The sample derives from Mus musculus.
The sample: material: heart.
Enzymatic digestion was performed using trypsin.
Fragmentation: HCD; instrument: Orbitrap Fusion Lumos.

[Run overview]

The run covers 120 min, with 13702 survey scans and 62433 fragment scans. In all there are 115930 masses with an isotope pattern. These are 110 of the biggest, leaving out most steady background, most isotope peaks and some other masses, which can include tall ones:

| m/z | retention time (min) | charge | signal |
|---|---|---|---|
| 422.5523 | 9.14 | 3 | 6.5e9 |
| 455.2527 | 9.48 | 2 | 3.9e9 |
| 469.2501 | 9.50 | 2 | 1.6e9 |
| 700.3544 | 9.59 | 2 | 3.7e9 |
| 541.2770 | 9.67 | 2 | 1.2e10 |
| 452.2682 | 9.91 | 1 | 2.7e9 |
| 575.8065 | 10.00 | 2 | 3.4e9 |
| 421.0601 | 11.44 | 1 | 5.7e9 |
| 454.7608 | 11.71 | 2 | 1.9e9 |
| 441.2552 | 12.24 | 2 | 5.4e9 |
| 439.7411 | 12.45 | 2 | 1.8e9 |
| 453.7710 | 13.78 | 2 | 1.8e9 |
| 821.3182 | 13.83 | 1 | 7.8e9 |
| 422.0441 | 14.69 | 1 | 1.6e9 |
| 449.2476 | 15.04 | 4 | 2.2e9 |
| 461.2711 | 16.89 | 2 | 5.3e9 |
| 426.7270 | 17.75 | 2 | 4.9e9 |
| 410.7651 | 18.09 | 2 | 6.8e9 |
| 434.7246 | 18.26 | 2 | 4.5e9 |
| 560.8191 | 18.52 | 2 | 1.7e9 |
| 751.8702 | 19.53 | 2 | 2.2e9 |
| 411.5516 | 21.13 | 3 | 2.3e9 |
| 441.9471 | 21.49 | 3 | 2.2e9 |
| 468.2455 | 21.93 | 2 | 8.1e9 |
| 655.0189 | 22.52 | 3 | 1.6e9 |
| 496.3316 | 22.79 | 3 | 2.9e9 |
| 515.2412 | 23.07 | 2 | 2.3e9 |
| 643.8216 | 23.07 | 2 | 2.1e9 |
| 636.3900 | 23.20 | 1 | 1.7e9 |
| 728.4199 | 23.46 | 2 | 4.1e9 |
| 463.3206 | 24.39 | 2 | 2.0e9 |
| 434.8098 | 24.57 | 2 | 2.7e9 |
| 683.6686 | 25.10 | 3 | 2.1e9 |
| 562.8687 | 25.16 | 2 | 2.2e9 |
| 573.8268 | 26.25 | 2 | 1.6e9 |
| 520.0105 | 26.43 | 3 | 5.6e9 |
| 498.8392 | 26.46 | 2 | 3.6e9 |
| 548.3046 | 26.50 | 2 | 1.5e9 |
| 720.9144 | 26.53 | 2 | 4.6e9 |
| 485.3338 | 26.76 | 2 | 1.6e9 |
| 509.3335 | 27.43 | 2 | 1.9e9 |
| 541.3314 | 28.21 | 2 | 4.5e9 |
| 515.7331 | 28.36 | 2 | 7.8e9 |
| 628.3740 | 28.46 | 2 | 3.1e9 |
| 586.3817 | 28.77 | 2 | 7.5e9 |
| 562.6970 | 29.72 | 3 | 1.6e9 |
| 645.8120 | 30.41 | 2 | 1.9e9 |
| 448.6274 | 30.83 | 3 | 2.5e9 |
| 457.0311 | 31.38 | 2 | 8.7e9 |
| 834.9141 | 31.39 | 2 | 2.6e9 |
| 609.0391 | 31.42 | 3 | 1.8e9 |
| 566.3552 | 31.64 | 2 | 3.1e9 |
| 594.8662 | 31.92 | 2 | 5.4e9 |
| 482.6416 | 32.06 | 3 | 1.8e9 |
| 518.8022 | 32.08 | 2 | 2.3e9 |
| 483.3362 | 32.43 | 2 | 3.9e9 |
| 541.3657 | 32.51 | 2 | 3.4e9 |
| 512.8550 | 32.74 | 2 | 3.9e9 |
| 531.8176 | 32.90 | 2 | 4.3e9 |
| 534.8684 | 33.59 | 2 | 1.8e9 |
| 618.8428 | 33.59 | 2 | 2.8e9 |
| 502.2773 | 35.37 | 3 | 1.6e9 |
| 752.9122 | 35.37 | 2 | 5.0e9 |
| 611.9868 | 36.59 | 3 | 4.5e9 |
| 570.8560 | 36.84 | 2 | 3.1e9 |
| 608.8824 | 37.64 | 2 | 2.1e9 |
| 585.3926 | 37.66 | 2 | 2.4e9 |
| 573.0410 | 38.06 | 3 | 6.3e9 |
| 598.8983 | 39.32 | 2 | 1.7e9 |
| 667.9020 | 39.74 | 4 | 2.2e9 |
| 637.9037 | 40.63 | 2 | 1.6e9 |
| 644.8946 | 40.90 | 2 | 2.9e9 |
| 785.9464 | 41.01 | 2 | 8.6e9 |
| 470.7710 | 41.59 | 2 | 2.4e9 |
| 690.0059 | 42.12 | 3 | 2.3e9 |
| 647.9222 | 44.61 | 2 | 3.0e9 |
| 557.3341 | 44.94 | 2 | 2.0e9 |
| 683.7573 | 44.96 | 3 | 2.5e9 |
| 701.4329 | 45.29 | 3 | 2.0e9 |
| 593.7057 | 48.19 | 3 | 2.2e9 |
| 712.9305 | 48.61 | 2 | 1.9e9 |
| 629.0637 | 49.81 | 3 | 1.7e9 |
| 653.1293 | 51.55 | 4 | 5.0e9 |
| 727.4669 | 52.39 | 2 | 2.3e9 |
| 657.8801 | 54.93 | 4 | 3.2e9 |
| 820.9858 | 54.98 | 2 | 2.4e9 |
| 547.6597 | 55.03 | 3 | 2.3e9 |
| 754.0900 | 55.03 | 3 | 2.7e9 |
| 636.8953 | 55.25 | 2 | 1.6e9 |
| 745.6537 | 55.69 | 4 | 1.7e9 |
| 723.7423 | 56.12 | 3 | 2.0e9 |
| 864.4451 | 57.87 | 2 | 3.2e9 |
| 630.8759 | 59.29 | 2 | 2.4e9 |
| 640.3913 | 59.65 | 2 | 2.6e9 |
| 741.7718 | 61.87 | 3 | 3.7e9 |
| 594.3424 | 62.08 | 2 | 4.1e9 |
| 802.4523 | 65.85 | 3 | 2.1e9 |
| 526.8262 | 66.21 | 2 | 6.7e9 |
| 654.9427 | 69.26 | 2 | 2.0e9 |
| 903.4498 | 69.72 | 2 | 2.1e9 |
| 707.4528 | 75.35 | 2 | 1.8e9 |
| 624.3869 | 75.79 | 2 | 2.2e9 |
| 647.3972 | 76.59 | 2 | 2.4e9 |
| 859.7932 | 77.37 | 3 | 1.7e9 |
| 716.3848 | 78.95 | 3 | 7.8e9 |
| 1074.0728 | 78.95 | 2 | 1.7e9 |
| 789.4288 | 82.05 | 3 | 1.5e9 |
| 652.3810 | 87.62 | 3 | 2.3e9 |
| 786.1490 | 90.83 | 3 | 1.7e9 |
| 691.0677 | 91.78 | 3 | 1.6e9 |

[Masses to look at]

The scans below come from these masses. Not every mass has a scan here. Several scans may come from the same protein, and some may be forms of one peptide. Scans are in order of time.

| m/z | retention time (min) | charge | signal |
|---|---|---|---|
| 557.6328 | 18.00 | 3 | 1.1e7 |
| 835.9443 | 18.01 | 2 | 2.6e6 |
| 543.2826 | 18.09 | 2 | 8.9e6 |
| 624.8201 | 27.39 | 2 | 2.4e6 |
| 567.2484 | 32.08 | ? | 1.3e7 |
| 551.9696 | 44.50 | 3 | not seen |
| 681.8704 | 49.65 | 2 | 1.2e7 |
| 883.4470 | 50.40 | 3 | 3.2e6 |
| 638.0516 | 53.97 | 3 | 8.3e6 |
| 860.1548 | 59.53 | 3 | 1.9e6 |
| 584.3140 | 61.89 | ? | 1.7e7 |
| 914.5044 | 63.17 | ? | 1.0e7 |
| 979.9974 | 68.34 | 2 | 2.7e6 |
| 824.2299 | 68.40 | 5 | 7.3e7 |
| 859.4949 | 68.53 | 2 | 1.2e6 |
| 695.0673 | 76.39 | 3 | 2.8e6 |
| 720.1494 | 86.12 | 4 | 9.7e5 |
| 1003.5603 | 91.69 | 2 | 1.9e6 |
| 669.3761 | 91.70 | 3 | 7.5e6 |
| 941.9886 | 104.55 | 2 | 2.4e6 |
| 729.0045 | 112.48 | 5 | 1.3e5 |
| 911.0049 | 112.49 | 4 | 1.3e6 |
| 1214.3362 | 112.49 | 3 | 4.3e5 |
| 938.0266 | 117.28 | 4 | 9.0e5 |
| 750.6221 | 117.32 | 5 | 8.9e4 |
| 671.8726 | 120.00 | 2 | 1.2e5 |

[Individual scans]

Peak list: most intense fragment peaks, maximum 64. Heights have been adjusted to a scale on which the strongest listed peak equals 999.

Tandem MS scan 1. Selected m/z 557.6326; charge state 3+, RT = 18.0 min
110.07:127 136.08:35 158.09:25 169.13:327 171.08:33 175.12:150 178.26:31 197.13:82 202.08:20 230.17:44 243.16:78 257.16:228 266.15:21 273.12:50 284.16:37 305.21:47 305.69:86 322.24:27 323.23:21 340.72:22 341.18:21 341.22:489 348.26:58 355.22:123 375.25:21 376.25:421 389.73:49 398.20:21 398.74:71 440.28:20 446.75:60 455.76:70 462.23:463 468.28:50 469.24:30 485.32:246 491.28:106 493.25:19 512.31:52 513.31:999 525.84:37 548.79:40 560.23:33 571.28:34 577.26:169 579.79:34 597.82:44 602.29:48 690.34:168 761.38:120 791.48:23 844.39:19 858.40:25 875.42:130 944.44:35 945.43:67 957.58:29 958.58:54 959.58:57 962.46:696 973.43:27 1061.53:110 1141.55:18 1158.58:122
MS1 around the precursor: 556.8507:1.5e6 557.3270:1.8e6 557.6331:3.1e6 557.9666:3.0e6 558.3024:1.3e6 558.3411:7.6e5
Peak assignments: 175.12 -> y1; 462.23 -> y4; 577.26 -> y5; 690.34 -> y6; 761.38 -> y7; 875.42 -> y8; 962.46 -> y9; 1061.53 -> y10; 1158.58 -> y11; 579.79 -> y11++; 376.25 -> b1; 513.31 -> b2; 257.16 -> b2++; 305.69 -> b3++; 355.22 -> b4++; 398.74 -> b5++; 455.76 -> b6++; 491.28 -> b7++; 158.09 -> y1-NH3; 560.23 -> y5-NH3; 858.40 -> y8-NH3; 944.44 -> y9-H2O; 945.43 -> y9-NH3; 1141.55 -> y11-NH3; 571.28 -> y11-NH3++; 389.73 -> b5-H2O++; 446.75 -> b6-H2O++; 348.26 -> a1; 485.32 -> a2; 169.13 -> PV-CO internal; 197.13 -> PV internal; 202.08 -> SN internal; 266.15 -> PVS-H2O internal; 273.12 -> SNA internal; 284.16 -> PVS internal; 398.20 -> PVSN internal; 469.24 -> PVSNA internal; 110.07 -> imm. H; 305.21 -> intact tag
Best hit: [TMTpro]-AHPVSNAIDGTER - secure

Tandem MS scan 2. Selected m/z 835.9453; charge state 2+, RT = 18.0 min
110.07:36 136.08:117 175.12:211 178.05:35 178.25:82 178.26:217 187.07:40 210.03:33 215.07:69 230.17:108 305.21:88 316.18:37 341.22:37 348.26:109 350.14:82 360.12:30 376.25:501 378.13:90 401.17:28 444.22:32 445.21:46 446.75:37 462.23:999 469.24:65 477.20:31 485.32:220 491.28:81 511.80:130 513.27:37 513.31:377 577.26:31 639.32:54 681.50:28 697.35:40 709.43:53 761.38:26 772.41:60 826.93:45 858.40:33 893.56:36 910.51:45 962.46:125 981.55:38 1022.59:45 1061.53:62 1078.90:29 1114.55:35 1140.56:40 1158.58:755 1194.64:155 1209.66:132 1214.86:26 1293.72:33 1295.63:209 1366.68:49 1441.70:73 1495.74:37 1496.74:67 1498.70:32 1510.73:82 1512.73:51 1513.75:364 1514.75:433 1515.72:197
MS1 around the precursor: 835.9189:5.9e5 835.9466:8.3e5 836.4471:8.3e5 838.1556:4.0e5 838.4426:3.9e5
Same neutral mass as scan 1, at another charge and at about the same time. The peaks in common include scan 1's b7++, y1, y4, y5, y7, y9, y10 and y11.
Peak assignments: 175.12 -> y1; 462.23 -> y4; 577.26 -> y5; 761.38 -> y7; 962.46 -> y9; 1061.53 -> y10; 1158.58 -> y11; 1295.63 -> y12; 376.25 -> b1; 513.31 -> b2; 709.43 -> b4; 910.51 -> b6; 981.55 -> b7; 491.28 -> b7++; 1209.66 -> b9; 444.22 -> y4-H2O; 445.21 -> y4-NH3; 858.40 -> y8-NH3; 1140.56 -> y11-H2O; 639.32 -> y12-H2O++; 446.75 -> b6-H2O++; 348.26 -> a1; 485.32 -> a2; 469.24 -> PVSNA internal; 110.07 -> imm. H; 305.21 -> intact tag
Best hit: [TMTpro]-AHPVSNAIDGTER - secure

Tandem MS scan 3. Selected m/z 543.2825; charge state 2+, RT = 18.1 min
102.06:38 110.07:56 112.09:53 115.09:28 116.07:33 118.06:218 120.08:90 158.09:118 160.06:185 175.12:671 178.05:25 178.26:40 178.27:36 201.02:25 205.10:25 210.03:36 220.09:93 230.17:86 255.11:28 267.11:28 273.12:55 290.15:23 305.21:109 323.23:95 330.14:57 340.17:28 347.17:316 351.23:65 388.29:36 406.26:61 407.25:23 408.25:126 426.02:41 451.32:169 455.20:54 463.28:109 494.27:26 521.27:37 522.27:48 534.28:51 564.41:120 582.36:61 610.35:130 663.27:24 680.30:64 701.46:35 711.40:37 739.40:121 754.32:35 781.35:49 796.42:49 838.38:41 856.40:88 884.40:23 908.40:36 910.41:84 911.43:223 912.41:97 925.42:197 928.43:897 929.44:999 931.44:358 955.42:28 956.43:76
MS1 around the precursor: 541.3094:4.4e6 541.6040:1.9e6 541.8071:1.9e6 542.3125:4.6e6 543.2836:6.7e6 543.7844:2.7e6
Peak assignments: 175.12 -> y1; 290.15 -> y2; 347.17 -> y3; 680.30 -> y6; 406.26 -> b1; 463.28 -> b2; 610.35 -> b3; 739.40 -> b4; 796.42 -> b5; 158.09 -> y1-NH3; 273.12 -> y2-NH3; 330.14 -> y3-NH3; 663.27 -> y6-NH3; 582.36 -> a3; 711.40 -> a4; 534.28 -> precursor-H2O++; 102.06 -> imm. E; 112.09 -> imm. R-NH3; 120.08 -> imm. F; 305.21 -> intact tag
Best hit: [TMTpro]-TGFEGDR - secure

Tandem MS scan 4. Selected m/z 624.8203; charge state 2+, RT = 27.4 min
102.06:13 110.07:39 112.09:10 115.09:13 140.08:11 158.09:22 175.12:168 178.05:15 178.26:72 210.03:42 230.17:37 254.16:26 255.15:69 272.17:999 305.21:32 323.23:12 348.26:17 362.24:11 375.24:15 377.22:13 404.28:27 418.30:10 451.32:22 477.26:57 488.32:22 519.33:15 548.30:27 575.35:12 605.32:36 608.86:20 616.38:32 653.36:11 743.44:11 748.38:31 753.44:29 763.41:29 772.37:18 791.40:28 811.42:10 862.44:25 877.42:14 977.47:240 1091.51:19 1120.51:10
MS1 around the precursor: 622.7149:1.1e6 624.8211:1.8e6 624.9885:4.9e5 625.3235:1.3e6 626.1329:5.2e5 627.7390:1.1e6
Peak assignments: 175.12 -> y1; 272.17 -> y2; 772.37 -> y7; 362.24 -> b1; 477.26 -> b2; 548.30 -> b3; 605.32 -> b4; 791.40 -> b5; 862.44 -> b6; 977.47 -> b7; 158.09 -> y1-NH3; 254.16 -> y2-H2O; 255.15 -> y2-NH3; 763.41 -> a5; 112.09 -> imm. R-NH3; 305.21 -> intact tag
Best hit: [TMTpro]-GDAGWADPR - secure

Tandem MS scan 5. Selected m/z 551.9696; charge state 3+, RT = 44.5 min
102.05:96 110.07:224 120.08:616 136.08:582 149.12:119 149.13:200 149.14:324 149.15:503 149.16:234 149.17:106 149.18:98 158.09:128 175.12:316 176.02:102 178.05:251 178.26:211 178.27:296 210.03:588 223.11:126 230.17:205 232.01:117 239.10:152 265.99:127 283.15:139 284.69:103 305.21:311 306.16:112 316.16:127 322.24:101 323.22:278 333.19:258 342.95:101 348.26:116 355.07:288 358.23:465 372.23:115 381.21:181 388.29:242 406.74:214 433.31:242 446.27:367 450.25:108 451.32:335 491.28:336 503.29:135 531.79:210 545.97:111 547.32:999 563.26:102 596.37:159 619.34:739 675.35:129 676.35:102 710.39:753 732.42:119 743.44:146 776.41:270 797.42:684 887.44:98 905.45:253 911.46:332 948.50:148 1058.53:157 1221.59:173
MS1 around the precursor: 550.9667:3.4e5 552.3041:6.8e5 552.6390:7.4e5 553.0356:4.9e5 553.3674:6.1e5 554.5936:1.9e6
Peak assignments: 175.12 -> y1; 333.19 -> y3; 446.27 -> y4; 547.32 -> y5; 710.39 -> y6; 797.42 -> y7; 911.46 -> y8; 1058.53 -> y9; 1221.59 -> y10; 433.31 -> b1; 596.37 -> b2; 743.44 -> b3; 372.23 -> b3++; 158.09 -> y1-NH3; 316.16 -> y3-NH3; 545.97 -> precursor-H2O+++; 120.08 -> imm. F; 136.08 -> imm. Y; 305.21 -> intact tag
Best hit: [TMTpro]-KYFNSYTLTGR - favoured; K[TMTpro]YFNSYTLTGR - outside chance
The site of the modification is ambiguous.

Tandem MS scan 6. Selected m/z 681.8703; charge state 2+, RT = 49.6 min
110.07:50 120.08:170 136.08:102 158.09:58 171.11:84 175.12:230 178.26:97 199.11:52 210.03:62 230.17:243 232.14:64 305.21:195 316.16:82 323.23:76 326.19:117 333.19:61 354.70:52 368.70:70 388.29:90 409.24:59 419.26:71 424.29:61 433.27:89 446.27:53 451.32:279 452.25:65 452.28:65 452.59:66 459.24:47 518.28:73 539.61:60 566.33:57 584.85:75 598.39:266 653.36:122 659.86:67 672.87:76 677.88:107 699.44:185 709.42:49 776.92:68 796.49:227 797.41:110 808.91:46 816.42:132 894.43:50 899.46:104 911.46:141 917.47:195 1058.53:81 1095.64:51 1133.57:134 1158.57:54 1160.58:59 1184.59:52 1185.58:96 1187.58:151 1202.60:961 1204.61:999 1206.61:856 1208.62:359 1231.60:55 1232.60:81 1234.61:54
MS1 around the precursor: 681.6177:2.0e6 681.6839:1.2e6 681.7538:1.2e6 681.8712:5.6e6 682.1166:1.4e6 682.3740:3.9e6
Peak assignments: 175.12 -> y1; 232.14 -> y2; 333.19 -> y3; 446.27 -> y4; 797.41 -> y7; 911.46 -> y8; 452.28 -> b1; 566.33 -> b2; 653.36 -> b3; 816.42 -> b4; 917.47 -> b5; 158.09 -> y1-NH3; 316.16 -> y3-NH3; 894.43 -> y8-NH3; 899.46 -> b5-H2O; 424.29 -> a1; 672.87 -> precursor-H2O++; 120.08 -> imm. F; 136.08 -> imm. Y; 305.21 -> intact tag
Best hit: [TMTpro]-FNSYTLTGR - secure

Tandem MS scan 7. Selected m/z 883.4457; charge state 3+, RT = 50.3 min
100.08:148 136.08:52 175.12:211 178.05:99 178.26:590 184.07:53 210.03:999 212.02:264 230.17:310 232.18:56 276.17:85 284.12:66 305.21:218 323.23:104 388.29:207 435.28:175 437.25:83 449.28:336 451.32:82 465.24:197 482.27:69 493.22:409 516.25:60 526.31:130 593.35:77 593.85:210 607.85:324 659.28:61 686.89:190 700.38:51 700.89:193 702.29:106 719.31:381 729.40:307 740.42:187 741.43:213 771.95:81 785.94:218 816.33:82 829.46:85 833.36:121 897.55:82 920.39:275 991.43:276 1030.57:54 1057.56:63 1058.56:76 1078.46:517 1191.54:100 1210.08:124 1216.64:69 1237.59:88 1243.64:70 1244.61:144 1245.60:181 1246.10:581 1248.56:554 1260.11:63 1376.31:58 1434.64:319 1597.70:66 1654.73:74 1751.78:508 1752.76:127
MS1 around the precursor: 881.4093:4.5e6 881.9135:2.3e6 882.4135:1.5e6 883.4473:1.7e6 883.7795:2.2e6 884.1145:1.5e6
Peak assignments: 175.12 -> y1; 276.17 -> y2; 493.22 -> y4; 719.31 -> y6; 833.36 -> y7; 920.39 -> y8; 991.43 -> y9; 1078.46 -> y10; 1191.54 -> y11; 1248.56 -> y12; 1434.64 -> y13; 1597.70 -> y14; 1654.73 -> y15; 1751.78 -> y16; 465.24 -> b1; 897.55 -> b2; 449.28 -> b2++; 526.31 -> b4++; 607.85 -> b5++; 700.89 -> b6++; 729.40 -> b7++; 785.94 -> b8++; 829.46 -> b9++; 702.29 -> y6-NH3; 816.33 -> y7-NH3; 437.25 -> a1; 284.12 -> PEG internal; 136.08 -> imm. Y; 305.21 -> intact tag
Best hit: [TMTpro]-C[Carbamidomethyl]K[TMTpro]PGYWGLSASNPEGC[Carbamidomethyl]TR - secure

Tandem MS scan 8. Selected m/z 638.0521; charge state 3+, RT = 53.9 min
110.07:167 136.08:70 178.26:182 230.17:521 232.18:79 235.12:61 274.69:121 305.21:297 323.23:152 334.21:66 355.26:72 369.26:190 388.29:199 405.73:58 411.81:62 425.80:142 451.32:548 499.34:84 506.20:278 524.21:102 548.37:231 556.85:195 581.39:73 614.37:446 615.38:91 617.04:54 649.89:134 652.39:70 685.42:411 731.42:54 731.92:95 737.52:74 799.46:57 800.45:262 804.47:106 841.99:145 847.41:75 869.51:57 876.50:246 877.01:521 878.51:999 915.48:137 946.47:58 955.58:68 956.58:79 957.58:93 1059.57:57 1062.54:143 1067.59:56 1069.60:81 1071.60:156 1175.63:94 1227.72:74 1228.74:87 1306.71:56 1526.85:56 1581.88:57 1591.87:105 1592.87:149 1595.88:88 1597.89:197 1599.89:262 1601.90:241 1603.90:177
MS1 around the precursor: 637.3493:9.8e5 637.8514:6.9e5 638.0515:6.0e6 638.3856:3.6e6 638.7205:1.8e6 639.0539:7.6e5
Peak assignments: 451.32 -> y1; 685.42 -> y3; 800.45 -> y4; 915.48 -> y5; 1062.54 -> y6; 1175.63 -> y7; 737.52 -> b1; 369.26 -> b1++; 425.80 -> b2++; 499.34 -> b3++; 556.85 -> b4++; 1227.72 -> b5; 614.37 -> b5++; 649.89 -> b6++; 731.42 -> b7++; 956.58 -> precursor++; 136.08 -> imm. Y; 305.21 -> intact tag; 731.92 -> b7++ 13C
Best hit: [TMTpro]-K[TMTpro]IFDDAYK[TMTpro] - secure

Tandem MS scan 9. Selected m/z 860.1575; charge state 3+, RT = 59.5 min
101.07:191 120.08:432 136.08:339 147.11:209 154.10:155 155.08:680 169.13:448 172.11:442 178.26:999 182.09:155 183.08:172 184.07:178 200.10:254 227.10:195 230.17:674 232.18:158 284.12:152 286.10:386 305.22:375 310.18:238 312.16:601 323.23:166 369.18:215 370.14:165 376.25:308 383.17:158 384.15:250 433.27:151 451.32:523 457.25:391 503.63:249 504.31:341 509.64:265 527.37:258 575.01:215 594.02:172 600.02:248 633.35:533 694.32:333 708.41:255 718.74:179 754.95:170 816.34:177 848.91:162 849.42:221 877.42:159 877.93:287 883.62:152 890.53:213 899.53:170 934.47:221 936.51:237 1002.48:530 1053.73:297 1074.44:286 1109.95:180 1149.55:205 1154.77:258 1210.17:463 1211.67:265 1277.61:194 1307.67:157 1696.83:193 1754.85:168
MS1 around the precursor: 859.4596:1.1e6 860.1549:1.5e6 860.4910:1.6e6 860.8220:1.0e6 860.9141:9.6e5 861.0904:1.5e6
Peak assignments: 451.32 -> y1; 883.62 -> y2; 1053.73 -> y4; 527.37 -> y4++; 1154.77 -> y5; 376.25 -> b1; 433.27 -> b2; 504.31 -> b3; 633.35 -> b4; 1002.48 -> b8; 1149.55 -> b9; 1277.61 -> b10; 370.14 -> SD[Dehydrated]GQ internal; 101.07 -> imm. Q; 120.08 -> imm. F; 305.22 -> intact tag
Best hit: [TMTpro]-AGAESD[Dehydrated]GQFQFTGIK[TMTpro]K[TMTpro] - uncertain; [TMTpro]-AGAES[Dehydrated]DGQFQFTGIK[TMTpro]K[TMTpro] - outside chance
The site of the modification is ambiguous.

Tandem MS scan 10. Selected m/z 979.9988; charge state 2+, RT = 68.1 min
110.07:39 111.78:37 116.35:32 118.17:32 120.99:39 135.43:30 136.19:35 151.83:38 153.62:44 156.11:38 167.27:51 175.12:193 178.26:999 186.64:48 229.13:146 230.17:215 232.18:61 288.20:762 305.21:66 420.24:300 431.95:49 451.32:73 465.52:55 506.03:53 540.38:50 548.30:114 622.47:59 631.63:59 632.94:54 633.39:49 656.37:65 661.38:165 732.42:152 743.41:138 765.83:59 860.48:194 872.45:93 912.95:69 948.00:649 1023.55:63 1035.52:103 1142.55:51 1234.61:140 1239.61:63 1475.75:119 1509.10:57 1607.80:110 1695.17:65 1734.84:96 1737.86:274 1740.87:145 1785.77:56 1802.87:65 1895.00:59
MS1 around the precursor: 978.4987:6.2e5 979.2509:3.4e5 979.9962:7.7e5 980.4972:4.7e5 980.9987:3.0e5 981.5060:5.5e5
Peak assignments: 175.12 -> y1; 288.20 -> y2; 420.24 -> b1; 548.30 -> b2; 661.38 -> b3; 732.42 -> b4; 860.48 -> b5; 1023.55 -> b6; 1239.61 -> b8; 656.37 -> y6-CH4SO; 743.41 -> y7-CH4SO; 872.45 -> y8-CH4SO; 1234.61 -> y11-CH4SO; 1475.75 -> y13-CH4SO; 633.39 -> a3; 948.00 -> precursor-CH4SO++; 305.21 -> intact tag
Best hit: [TMTpro]-DQLAQYESGLM[Oxidation]DLR - secure

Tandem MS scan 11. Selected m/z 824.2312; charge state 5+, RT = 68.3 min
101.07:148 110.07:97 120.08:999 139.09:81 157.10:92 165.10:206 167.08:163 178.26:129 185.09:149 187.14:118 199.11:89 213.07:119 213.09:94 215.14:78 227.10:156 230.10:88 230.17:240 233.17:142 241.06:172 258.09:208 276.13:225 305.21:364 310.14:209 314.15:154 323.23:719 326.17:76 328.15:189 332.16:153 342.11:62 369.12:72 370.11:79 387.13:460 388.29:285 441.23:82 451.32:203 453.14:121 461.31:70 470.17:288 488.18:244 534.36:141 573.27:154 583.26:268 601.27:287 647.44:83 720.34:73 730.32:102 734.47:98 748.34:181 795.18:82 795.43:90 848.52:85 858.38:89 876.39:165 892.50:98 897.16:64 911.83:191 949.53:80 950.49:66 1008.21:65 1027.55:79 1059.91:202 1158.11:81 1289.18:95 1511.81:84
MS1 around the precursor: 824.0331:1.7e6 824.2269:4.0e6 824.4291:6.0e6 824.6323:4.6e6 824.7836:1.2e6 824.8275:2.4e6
Peak assignments: no assignments
Best hit: not identified

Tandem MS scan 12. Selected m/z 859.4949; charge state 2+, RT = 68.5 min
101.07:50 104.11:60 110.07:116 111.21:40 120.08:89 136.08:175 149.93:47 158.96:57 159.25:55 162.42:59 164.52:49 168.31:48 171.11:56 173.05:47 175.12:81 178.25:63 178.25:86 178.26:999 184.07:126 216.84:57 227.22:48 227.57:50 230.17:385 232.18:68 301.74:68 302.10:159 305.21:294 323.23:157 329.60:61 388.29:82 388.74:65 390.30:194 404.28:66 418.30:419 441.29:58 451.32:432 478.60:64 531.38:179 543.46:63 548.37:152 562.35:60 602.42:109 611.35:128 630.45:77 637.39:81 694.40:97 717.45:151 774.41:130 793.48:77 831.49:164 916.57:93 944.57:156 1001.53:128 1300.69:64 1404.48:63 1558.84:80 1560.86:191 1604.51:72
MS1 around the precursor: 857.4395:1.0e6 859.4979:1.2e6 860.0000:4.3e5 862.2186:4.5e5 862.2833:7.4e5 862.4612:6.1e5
Peak assignments: 451.32 -> y1; 611.35 -> y2; 774.41 -> y3; 1300.69 -> y8; 418.30 -> b1; 531.38 -> b2; 602.42 -> b3; 717.45 -> b4; 831.49 -> b5; 944.57 -> b6; 390.30 -> a1; 916.57 -> a6; 136.08 -> imm. Y; 305.21 -> intact tag
Best hit: [TMTpro]-LLADNLYC[Carbamidomethyl]K[TMTpro] - secure

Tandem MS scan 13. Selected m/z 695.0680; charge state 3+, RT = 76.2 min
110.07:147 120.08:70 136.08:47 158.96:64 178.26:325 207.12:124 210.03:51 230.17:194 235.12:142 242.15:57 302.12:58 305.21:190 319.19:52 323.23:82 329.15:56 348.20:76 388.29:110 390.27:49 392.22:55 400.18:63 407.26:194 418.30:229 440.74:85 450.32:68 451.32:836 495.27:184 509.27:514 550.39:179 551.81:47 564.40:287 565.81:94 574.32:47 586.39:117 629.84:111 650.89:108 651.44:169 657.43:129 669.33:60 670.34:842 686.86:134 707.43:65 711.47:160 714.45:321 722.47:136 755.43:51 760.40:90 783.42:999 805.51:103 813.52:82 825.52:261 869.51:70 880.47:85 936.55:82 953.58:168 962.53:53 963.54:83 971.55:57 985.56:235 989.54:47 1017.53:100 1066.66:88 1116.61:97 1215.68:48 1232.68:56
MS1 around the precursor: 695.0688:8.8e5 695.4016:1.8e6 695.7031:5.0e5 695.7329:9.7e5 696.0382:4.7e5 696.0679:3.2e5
Peak assignments: 451.32 -> y1; 564.40 -> y2; 711.47 -> y3; 825.52 -> y4; 953.58 -> y5; 1066.66 -> y6; 650.89 -> y8++; 707.43 -> y9++; 670.34 -> b3; 783.42 -> b4; 880.47 -> b5; 1017.53 -> b6; 509.27 -> b6++; 565.81 -> b7++; 629.84 -> b8++; 686.86 -> b9++; 760.40 -> b10++; 936.55 -> y5-NH3; 755.43 -> a4; 989.54 -> a6; 207.12 -> PH-CO internal; 235.12 -> PH internal; 242.15 -> LQ internal; 348.20 -> LPH internal; 110.07 -> imm. H; 120.08 -> imm. F; 136.08 -> imm. Y; 305.21 -> intact tag
Best hit: [TMTpro]-SYDLPHLQNFIK[TMTpro] - secure

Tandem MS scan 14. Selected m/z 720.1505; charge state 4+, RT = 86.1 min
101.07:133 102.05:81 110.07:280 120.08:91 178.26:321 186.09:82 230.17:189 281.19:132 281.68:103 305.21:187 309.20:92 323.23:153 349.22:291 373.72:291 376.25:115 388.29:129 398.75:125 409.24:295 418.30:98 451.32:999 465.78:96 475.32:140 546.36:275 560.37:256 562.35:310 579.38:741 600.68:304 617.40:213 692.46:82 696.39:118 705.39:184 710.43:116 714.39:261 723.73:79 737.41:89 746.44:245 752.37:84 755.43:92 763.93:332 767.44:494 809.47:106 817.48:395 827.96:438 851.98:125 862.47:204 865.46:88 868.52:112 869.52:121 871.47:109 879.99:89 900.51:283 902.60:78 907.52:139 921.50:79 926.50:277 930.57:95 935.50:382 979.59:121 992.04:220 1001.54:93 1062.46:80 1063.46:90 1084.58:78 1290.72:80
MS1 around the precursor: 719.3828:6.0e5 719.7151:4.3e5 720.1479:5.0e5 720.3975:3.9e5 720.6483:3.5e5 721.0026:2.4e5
Peak assignments: 451.32 -> y1; 579.38 -> y2; 710.43 -> y3; 767.44 -> y4; 376.25 -> b1; 475.32 -> b2; 546.36 -> b3; 617.40 -> b4; 746.44 -> b5; 817.48 -> b6; 1290.72 -> b11; 714.39 -> b12++; 763.93 -> b13++; 827.96 -> b14++; 871.47 -> b15++; 935.50 -> b16++; 992.04 -> b17++; 1084.58 -> b19++; 562.35 -> y2-NH3; 281.68 -> y2-NH3++; 705.39 -> b12-H2O++; 862.47 -> b15-H2O++; 926.50 -> b16-H2O++; 186.09 -> QG internal; 101.07 -> imm. Q; 102.05 -> imm. E; 110.07 -> imm. H; 305.21 -> intact tag
Best hit: [TMTpro]-AVAAEALSTATHVQSQLQGMQK[TMTpro] - secure

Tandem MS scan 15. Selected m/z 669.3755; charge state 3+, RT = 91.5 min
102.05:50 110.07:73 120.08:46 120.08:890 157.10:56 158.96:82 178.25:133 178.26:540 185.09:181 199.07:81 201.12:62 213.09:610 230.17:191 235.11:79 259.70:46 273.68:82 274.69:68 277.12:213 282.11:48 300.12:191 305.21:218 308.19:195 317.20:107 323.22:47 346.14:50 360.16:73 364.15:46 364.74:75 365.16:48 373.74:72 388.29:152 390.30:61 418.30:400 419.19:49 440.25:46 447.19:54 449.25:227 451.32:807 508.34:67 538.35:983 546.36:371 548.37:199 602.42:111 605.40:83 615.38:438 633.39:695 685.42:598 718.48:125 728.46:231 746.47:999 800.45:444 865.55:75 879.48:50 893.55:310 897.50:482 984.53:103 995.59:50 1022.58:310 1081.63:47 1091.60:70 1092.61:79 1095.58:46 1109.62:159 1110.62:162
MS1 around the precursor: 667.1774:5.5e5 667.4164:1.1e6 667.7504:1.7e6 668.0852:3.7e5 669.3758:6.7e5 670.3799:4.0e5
Peak assignments: 451.32 -> y1; 538.35 -> y2; 685.42 -> y3; 800.45 -> y4; 897.50 -> y5; 449.25 -> y5++; 984.53 -> y6; 418.30 -> b1; 546.36 -> b2; 633.39 -> b3; 746.47 -> b4; 893.55 -> b5; 1022.58 -> b6; 1109.62 -> b7; 879.48 -> y5-H2O; 440.25 -> y5-H2O++; 615.38 -> b3-H2O; 728.46 -> b4-H2O; 1091.60 -> b7-H2O; 390.30 -> a1; 605.40 -> a3; 718.48 -> a4; 865.55 -> a5; 1081.63 -> a7; 157.10 -> SP-CO internal; 185.09 -> SP internal; 201.12 -> SL internal; 213.09 -> PD internal; 235.11 -> FS internal; 277.12 -> FE internal; 282.11 -> SPD-H2O internal; 300.12 -> SPD internal; 346.14 -> FES-H2O internal; 360.16 -> PDF internal; 364.15 -> FES internal; 447.19 -> SPDF internal; 102.05 -> imm. E; 120.08 -> imm. F; 305.21 -> intact tag; 1092.61 -> b7-H2O 13C; 1110.62 -> b7 13C
Best hit: [TMTpro]-LQSLFESPDFSK[TMTpro] - secure

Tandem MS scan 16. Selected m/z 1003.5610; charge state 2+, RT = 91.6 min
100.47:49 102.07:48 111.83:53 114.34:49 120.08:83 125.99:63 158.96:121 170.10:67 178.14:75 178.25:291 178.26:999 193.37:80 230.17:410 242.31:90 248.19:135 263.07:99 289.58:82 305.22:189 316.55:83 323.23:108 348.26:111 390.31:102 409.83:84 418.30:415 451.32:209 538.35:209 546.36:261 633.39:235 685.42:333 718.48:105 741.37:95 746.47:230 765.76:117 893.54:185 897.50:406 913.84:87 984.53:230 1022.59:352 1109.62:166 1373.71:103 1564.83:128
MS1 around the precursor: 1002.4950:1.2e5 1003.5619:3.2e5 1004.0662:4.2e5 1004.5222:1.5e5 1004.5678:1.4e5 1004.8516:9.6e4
Same neutral mass as scan 15, in a different charge state and at about the same time. The peaks in common include scan 15's b5, b6, b7, y1, y2, y3, y5 and y6.
Peak assignments: 451.32 -> y1; 538.35 -> y2; 685.42 -> y3; 897.50 -> y5; 984.53 -> y6; 418.30 -> b1; 546.36 -> b2; 633.39 -> b3; 746.47 -> b4; 893.54 -> b5; 1022.59 -> b6; 1109.62 -> b7; 390.31 -> a1; 718.48 -> a4; 120.08 -> imm. F; 305.22 -> intact tag
Best hit: [TMTpro]-LQSLFESPDFSK[TMTpro] - secure

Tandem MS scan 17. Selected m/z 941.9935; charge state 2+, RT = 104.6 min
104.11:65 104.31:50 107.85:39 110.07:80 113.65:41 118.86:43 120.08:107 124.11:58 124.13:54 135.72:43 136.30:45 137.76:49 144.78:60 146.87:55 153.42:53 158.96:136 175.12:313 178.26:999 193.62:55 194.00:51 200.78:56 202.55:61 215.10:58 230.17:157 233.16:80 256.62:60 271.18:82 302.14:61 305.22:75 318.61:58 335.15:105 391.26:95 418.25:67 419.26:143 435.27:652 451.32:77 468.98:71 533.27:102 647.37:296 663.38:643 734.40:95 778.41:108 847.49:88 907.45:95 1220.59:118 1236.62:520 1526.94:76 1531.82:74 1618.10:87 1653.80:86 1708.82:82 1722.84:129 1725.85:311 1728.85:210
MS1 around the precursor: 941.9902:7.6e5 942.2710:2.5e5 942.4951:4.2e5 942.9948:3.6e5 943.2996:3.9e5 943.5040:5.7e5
Peak assignments: 175.12 -> y1; 435.27 -> y3; 663.38 -> y5; 778.41 -> y6; 907.45 -> y7; 1236.62 -> y10; 419.26 -> b1; 647.37 -> b3; 734.40 -> b4; 847.49 -> b5; 1220.59 -> b8; 271.18 -> y2-NH3; 533.27 -> y4-NH3; 391.26 -> a1; 120.08 -> imm. F; 305.22 -> intact tag
Best hit: [TMTpro]-NLDSLEEDLDFLR - secure

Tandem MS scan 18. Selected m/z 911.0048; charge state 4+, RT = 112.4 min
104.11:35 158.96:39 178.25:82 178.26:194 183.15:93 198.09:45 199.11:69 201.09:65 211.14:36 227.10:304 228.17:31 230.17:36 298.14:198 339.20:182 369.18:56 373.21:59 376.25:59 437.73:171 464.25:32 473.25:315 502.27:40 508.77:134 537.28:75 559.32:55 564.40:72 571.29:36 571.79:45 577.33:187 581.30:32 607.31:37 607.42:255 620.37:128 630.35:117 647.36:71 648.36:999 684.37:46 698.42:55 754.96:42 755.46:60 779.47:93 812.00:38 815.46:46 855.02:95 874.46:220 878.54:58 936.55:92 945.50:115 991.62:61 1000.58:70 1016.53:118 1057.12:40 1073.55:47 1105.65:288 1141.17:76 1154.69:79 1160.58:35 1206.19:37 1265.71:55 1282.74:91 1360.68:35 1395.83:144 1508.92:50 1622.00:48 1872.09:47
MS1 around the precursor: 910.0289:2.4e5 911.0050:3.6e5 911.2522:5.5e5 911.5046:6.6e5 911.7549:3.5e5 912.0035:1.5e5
Peak assignments: 607.42 -> y2; 779.47 -> y4; 878.54 -> y5; 991.62 -> y6; 1154.69 -> y7; 1282.74 -> y8; 1395.83 -> y9; 698.42 -> y9++; 1508.92 -> y10; 754.96 -> y10++; 1622.00 -> y11; 855.02 -> y12++; 1872.09 -> y13; 936.55 -> y13++; 1000.58 -> y14++; 1057.12 -> y15++; 1105.65 -> y16++; 1141.17 -> y17++; 376.25 -> b1; 577.33 -> b4; 648.36 -> b5; 874.46 -> b7; 945.50 -> b8; 1016.53 -> b9; 1073.55 -> b10; 1160.58 -> b11; 1360.68 -> b13; 1265.71 -> y8-NH3; 559.32 -> b4-H2O; 630.35 -> b5-H2O; 620.37 -> a5; 183.15 -> PL-CO internal; 199.11 -> PE-CO internal; 201.09 -> EA internal; 211.14 -> PL internal; 227.10 -> PE internal; 298.14 -> APE internal; 339.20 -> PLQ internal; 369.18 -> APEA internal; 502.27 -> PLQY internal; 755.46 -> y10++ 13C
Best hit: [TMTpro]-AGGSAPEAAGSAEAPLQYSLLLQYLVGDK[TMTpro]R - secure

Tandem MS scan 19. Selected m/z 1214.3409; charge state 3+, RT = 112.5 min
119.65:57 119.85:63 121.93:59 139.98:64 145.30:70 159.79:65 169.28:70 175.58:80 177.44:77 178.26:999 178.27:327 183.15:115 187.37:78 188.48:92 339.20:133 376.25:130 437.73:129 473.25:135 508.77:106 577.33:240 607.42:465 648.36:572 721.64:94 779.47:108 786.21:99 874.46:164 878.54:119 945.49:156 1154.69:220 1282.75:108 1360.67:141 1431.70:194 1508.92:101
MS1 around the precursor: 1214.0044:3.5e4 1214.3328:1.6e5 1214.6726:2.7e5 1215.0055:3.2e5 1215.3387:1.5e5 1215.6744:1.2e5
The same neutral mass as scan 18, at another charge and at about the same time. Shared peaks include that scan's b8, b13, y2, y4, y5, y7, y8 and y10.
Peak assignments: 607.42 -> y2; 779.47 -> y4; 878.54 -> y5; 1154.69 -> y7; 1282.75 -> y8; 1508.92 -> y10; 376.25 -> b1; 577.33 -> b4; 648.36 -> b5; 874.46 -> b7; 945.49 -> b8; 1360.67 -> b13; 1431.70 -> b14; 339.20 -> PLQ internal
Best hit: [TMTpro]-AGGSAPEAAGSAEAPLQYSLLLQYLVGDK[TMTpro]R - probable

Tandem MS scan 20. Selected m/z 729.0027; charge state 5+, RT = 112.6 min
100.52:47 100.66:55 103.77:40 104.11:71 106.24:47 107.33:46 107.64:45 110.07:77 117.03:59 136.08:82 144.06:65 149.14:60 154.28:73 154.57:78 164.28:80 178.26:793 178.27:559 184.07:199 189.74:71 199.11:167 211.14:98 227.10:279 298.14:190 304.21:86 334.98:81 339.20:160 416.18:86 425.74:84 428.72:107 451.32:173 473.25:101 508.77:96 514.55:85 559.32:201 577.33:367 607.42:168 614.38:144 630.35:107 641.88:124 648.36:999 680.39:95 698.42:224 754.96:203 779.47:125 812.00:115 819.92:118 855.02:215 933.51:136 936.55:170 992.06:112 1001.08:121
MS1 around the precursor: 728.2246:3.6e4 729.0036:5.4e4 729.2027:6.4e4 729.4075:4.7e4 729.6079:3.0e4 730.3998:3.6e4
Same neutral mass as scan 18, in a different charge state and at about the same time. Shared peaks include scan 18's b4, b5, y2, y4, y9++, y10++, y12++ and y13++.
Peak assignments: 607.42 -> y2; 304.21 -> y2++; 779.47 -> y4; 641.88 -> y8++; 698.42 -> y9++; 754.96 -> y10++; 855.02 -> y12++; 936.55 -> y13++; 577.33 -> b4; 648.36 -> b5; 992.06 -> y14-NH3++; 559.32 -> b4-H2O; 630.35 -> b5-H2O; 298.14 -> APE internal; 339.20 -> PLQ internal; 136.08 -> imm. Y
Best hit: [TMTpro]-AGGSAPEAAGSAEAPLQYSLLLQYLVGDK[TMTpro]R - probable

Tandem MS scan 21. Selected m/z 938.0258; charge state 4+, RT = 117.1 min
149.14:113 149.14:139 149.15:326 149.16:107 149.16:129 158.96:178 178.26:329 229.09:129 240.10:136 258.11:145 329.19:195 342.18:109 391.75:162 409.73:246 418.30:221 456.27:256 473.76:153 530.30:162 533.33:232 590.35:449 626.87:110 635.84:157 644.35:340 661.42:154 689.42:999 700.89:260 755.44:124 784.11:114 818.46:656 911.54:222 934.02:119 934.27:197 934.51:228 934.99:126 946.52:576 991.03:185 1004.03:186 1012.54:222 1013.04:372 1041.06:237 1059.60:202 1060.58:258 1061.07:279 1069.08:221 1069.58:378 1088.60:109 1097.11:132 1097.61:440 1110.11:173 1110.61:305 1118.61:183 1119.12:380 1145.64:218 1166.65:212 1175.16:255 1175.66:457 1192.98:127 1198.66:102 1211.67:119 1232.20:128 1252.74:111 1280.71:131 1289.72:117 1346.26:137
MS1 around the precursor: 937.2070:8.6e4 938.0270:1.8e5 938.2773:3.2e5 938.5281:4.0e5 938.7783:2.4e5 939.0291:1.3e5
Peak assignments: 329.19 -> y3; 391.75 -> y7++; 911.54 -> y8; 456.27 -> y8++; 1252.74 -> y11; 626.87 -> y11++; 1012.54 -> y18++; 1069.08 -> y19++; 1118.61 -> y20++; 1175.16 -> y21++; 418.30 -> b1; 533.33 -> b2; 590.35 -> b3; 689.42 -> b4; 818.46 -> b5; 946.52 -> b6; 1059.60 -> b7; 1004.03 -> y18-NH3++; 1110.11 -> y20-NH3++; 1166.65 -> y21-NH3++; 661.42 -> a4; 229.09 -> NN internal; 240.10 -> EQ-H2O internal; 258.11 -> EQ internal; 342.18 -> LNN internal; 1013.04 -> y18++ 13C; 1069.58 -> y19++ 13C; 1110.61 -> y20-NH3++ 13C; 1119.12 -> y20++ 13C; 1175.66 -> y21++ 13C
Best hit: [TMTpro]-IDGVEQLNNILVIGMTNRPDLIDEALLRPGR - secure

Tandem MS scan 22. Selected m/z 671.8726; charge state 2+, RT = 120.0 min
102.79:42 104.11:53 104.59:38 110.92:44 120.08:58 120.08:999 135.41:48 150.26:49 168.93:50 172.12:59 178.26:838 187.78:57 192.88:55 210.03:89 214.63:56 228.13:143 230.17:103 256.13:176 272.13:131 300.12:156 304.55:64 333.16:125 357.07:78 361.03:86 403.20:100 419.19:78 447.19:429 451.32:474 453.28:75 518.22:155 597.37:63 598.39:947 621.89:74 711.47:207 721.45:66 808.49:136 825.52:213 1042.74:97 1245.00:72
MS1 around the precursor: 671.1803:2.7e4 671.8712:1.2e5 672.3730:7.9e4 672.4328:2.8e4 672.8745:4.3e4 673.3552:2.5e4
Peak assignments: no assignments
Best hit: no peptide assigned

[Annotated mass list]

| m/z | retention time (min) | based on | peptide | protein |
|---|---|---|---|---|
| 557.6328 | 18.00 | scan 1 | [TMTpro]-AHPVSNAIDGTER | Lama5 |
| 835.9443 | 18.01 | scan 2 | [TMTpro]-AHPVSNAIDGTER | Lama5 |
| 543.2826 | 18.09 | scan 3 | [TMTpro]-TGFEGDR | Lama5 |
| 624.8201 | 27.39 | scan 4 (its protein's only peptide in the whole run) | [TMTpro]-GDAGWADPR | Ikbip (rests on one peptide) |
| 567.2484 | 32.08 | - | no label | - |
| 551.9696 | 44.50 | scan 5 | [TMTpro]-KYFNSYTLTGR (site uncertain) | Atp5mk |
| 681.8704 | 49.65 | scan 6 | [TMTpro]-FNSYTLTGR | Atp5mk |
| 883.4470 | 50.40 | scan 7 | [TMTpro]-C[Carbamidomethyl]K[TMTpro]PGYWGLSASNPEGC[Carbamidomethyl]TR | Lama5 |
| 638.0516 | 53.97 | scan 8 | [TMTpro]-K[TMTpro]IFDDAYK[TMTpro] | Nsf |
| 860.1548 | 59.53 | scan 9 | [TMTpro]-AGAESD[Dehydrated]GQFQFTGIK[TMTpro]K[TMTpro] (site uncertain) | Atp5mk |
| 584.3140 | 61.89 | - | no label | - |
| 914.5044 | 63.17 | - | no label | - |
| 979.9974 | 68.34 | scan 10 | [TMTpro]-DQLAQYESGLM[Oxidation]DLR | Lama5 |
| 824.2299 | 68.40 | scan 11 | no label | - |
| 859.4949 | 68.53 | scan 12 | [TMTpro]-LLADNLYC[Carbamidomethyl]K[TMTpro] | Vbp1 |
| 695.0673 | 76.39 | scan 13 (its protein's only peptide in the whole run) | [TMTpro]-SYDLPHLQNFIK[TMTpro] | Enpp4 (rests on one peptide) |
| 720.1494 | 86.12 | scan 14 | [TMTpro]-AVAAEALSTATHVQSQLQGMQK[TMTpro] | Lama5 |
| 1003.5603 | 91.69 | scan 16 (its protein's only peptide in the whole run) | [TMTpro]-LQSLFESPDFSK[TMTpro] | Serpinf1 (rests on one peptide) |
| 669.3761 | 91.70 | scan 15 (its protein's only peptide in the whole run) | [TMTpro]-LQSLFESPDFSK[TMTpro] | Serpinf1 (rests on one peptide) |
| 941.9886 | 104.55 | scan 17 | [TMTpro]-NLDSLEEDLDFLR | Vbp1 |
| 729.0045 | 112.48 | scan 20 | [TMTpro]-AGGSAPEAAGSAEAPLQYSLLLQYLVGDK[TMTpro]R | Timm22 |
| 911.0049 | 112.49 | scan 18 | [TMTpro]-AGGSAPEAAGSAEAPLQYSLLLQYLVGDK[TMTpro]R | Timm22 |
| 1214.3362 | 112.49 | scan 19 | [TMTpro]-AGGSAPEAAGSAEAPLQYSLLLQYLVGDK[TMTpro]R | Timm22 |
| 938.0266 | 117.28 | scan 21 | [TMTpro]-IDGVEQLNNILVIGMTNRPDLIDEALLRPGR | Nsf |
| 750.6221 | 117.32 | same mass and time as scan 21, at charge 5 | [TMTpro]-IDGVEQLNNILVIGMTNRPDLIDEALLRPGR | Nsf |
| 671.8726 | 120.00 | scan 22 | no label | - |

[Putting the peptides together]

- Scans 1, 2, 3, 7, 10 and 14: 5 peptides of Laminin subunit alpha-5 (Lama5, Q61001). These scans cover residues 119-131, 570-576, 764-781, 2374-2387 and 2636-2657 of its 3718 residues.
- Scans 5, 6 and 9: 3 peptides of ATP synthase F(0) complex subunit k, mitochondrial (Atp5mk, Q78IK2). These scans cover residues 2-27 of its 58 residues.
- Scans 8 and 21: 2 peptides of Vesicle-fusing ATPase (Nsf, P46460). These scans cover residues 358-388 and 587-594 of its 744 residues.
- Scans 12 and 17: 2 peptides of Prefoldin subunit 3 (Vbp1, P61759). These scans cover residues 105-113 and 153-165 of its 196 residues.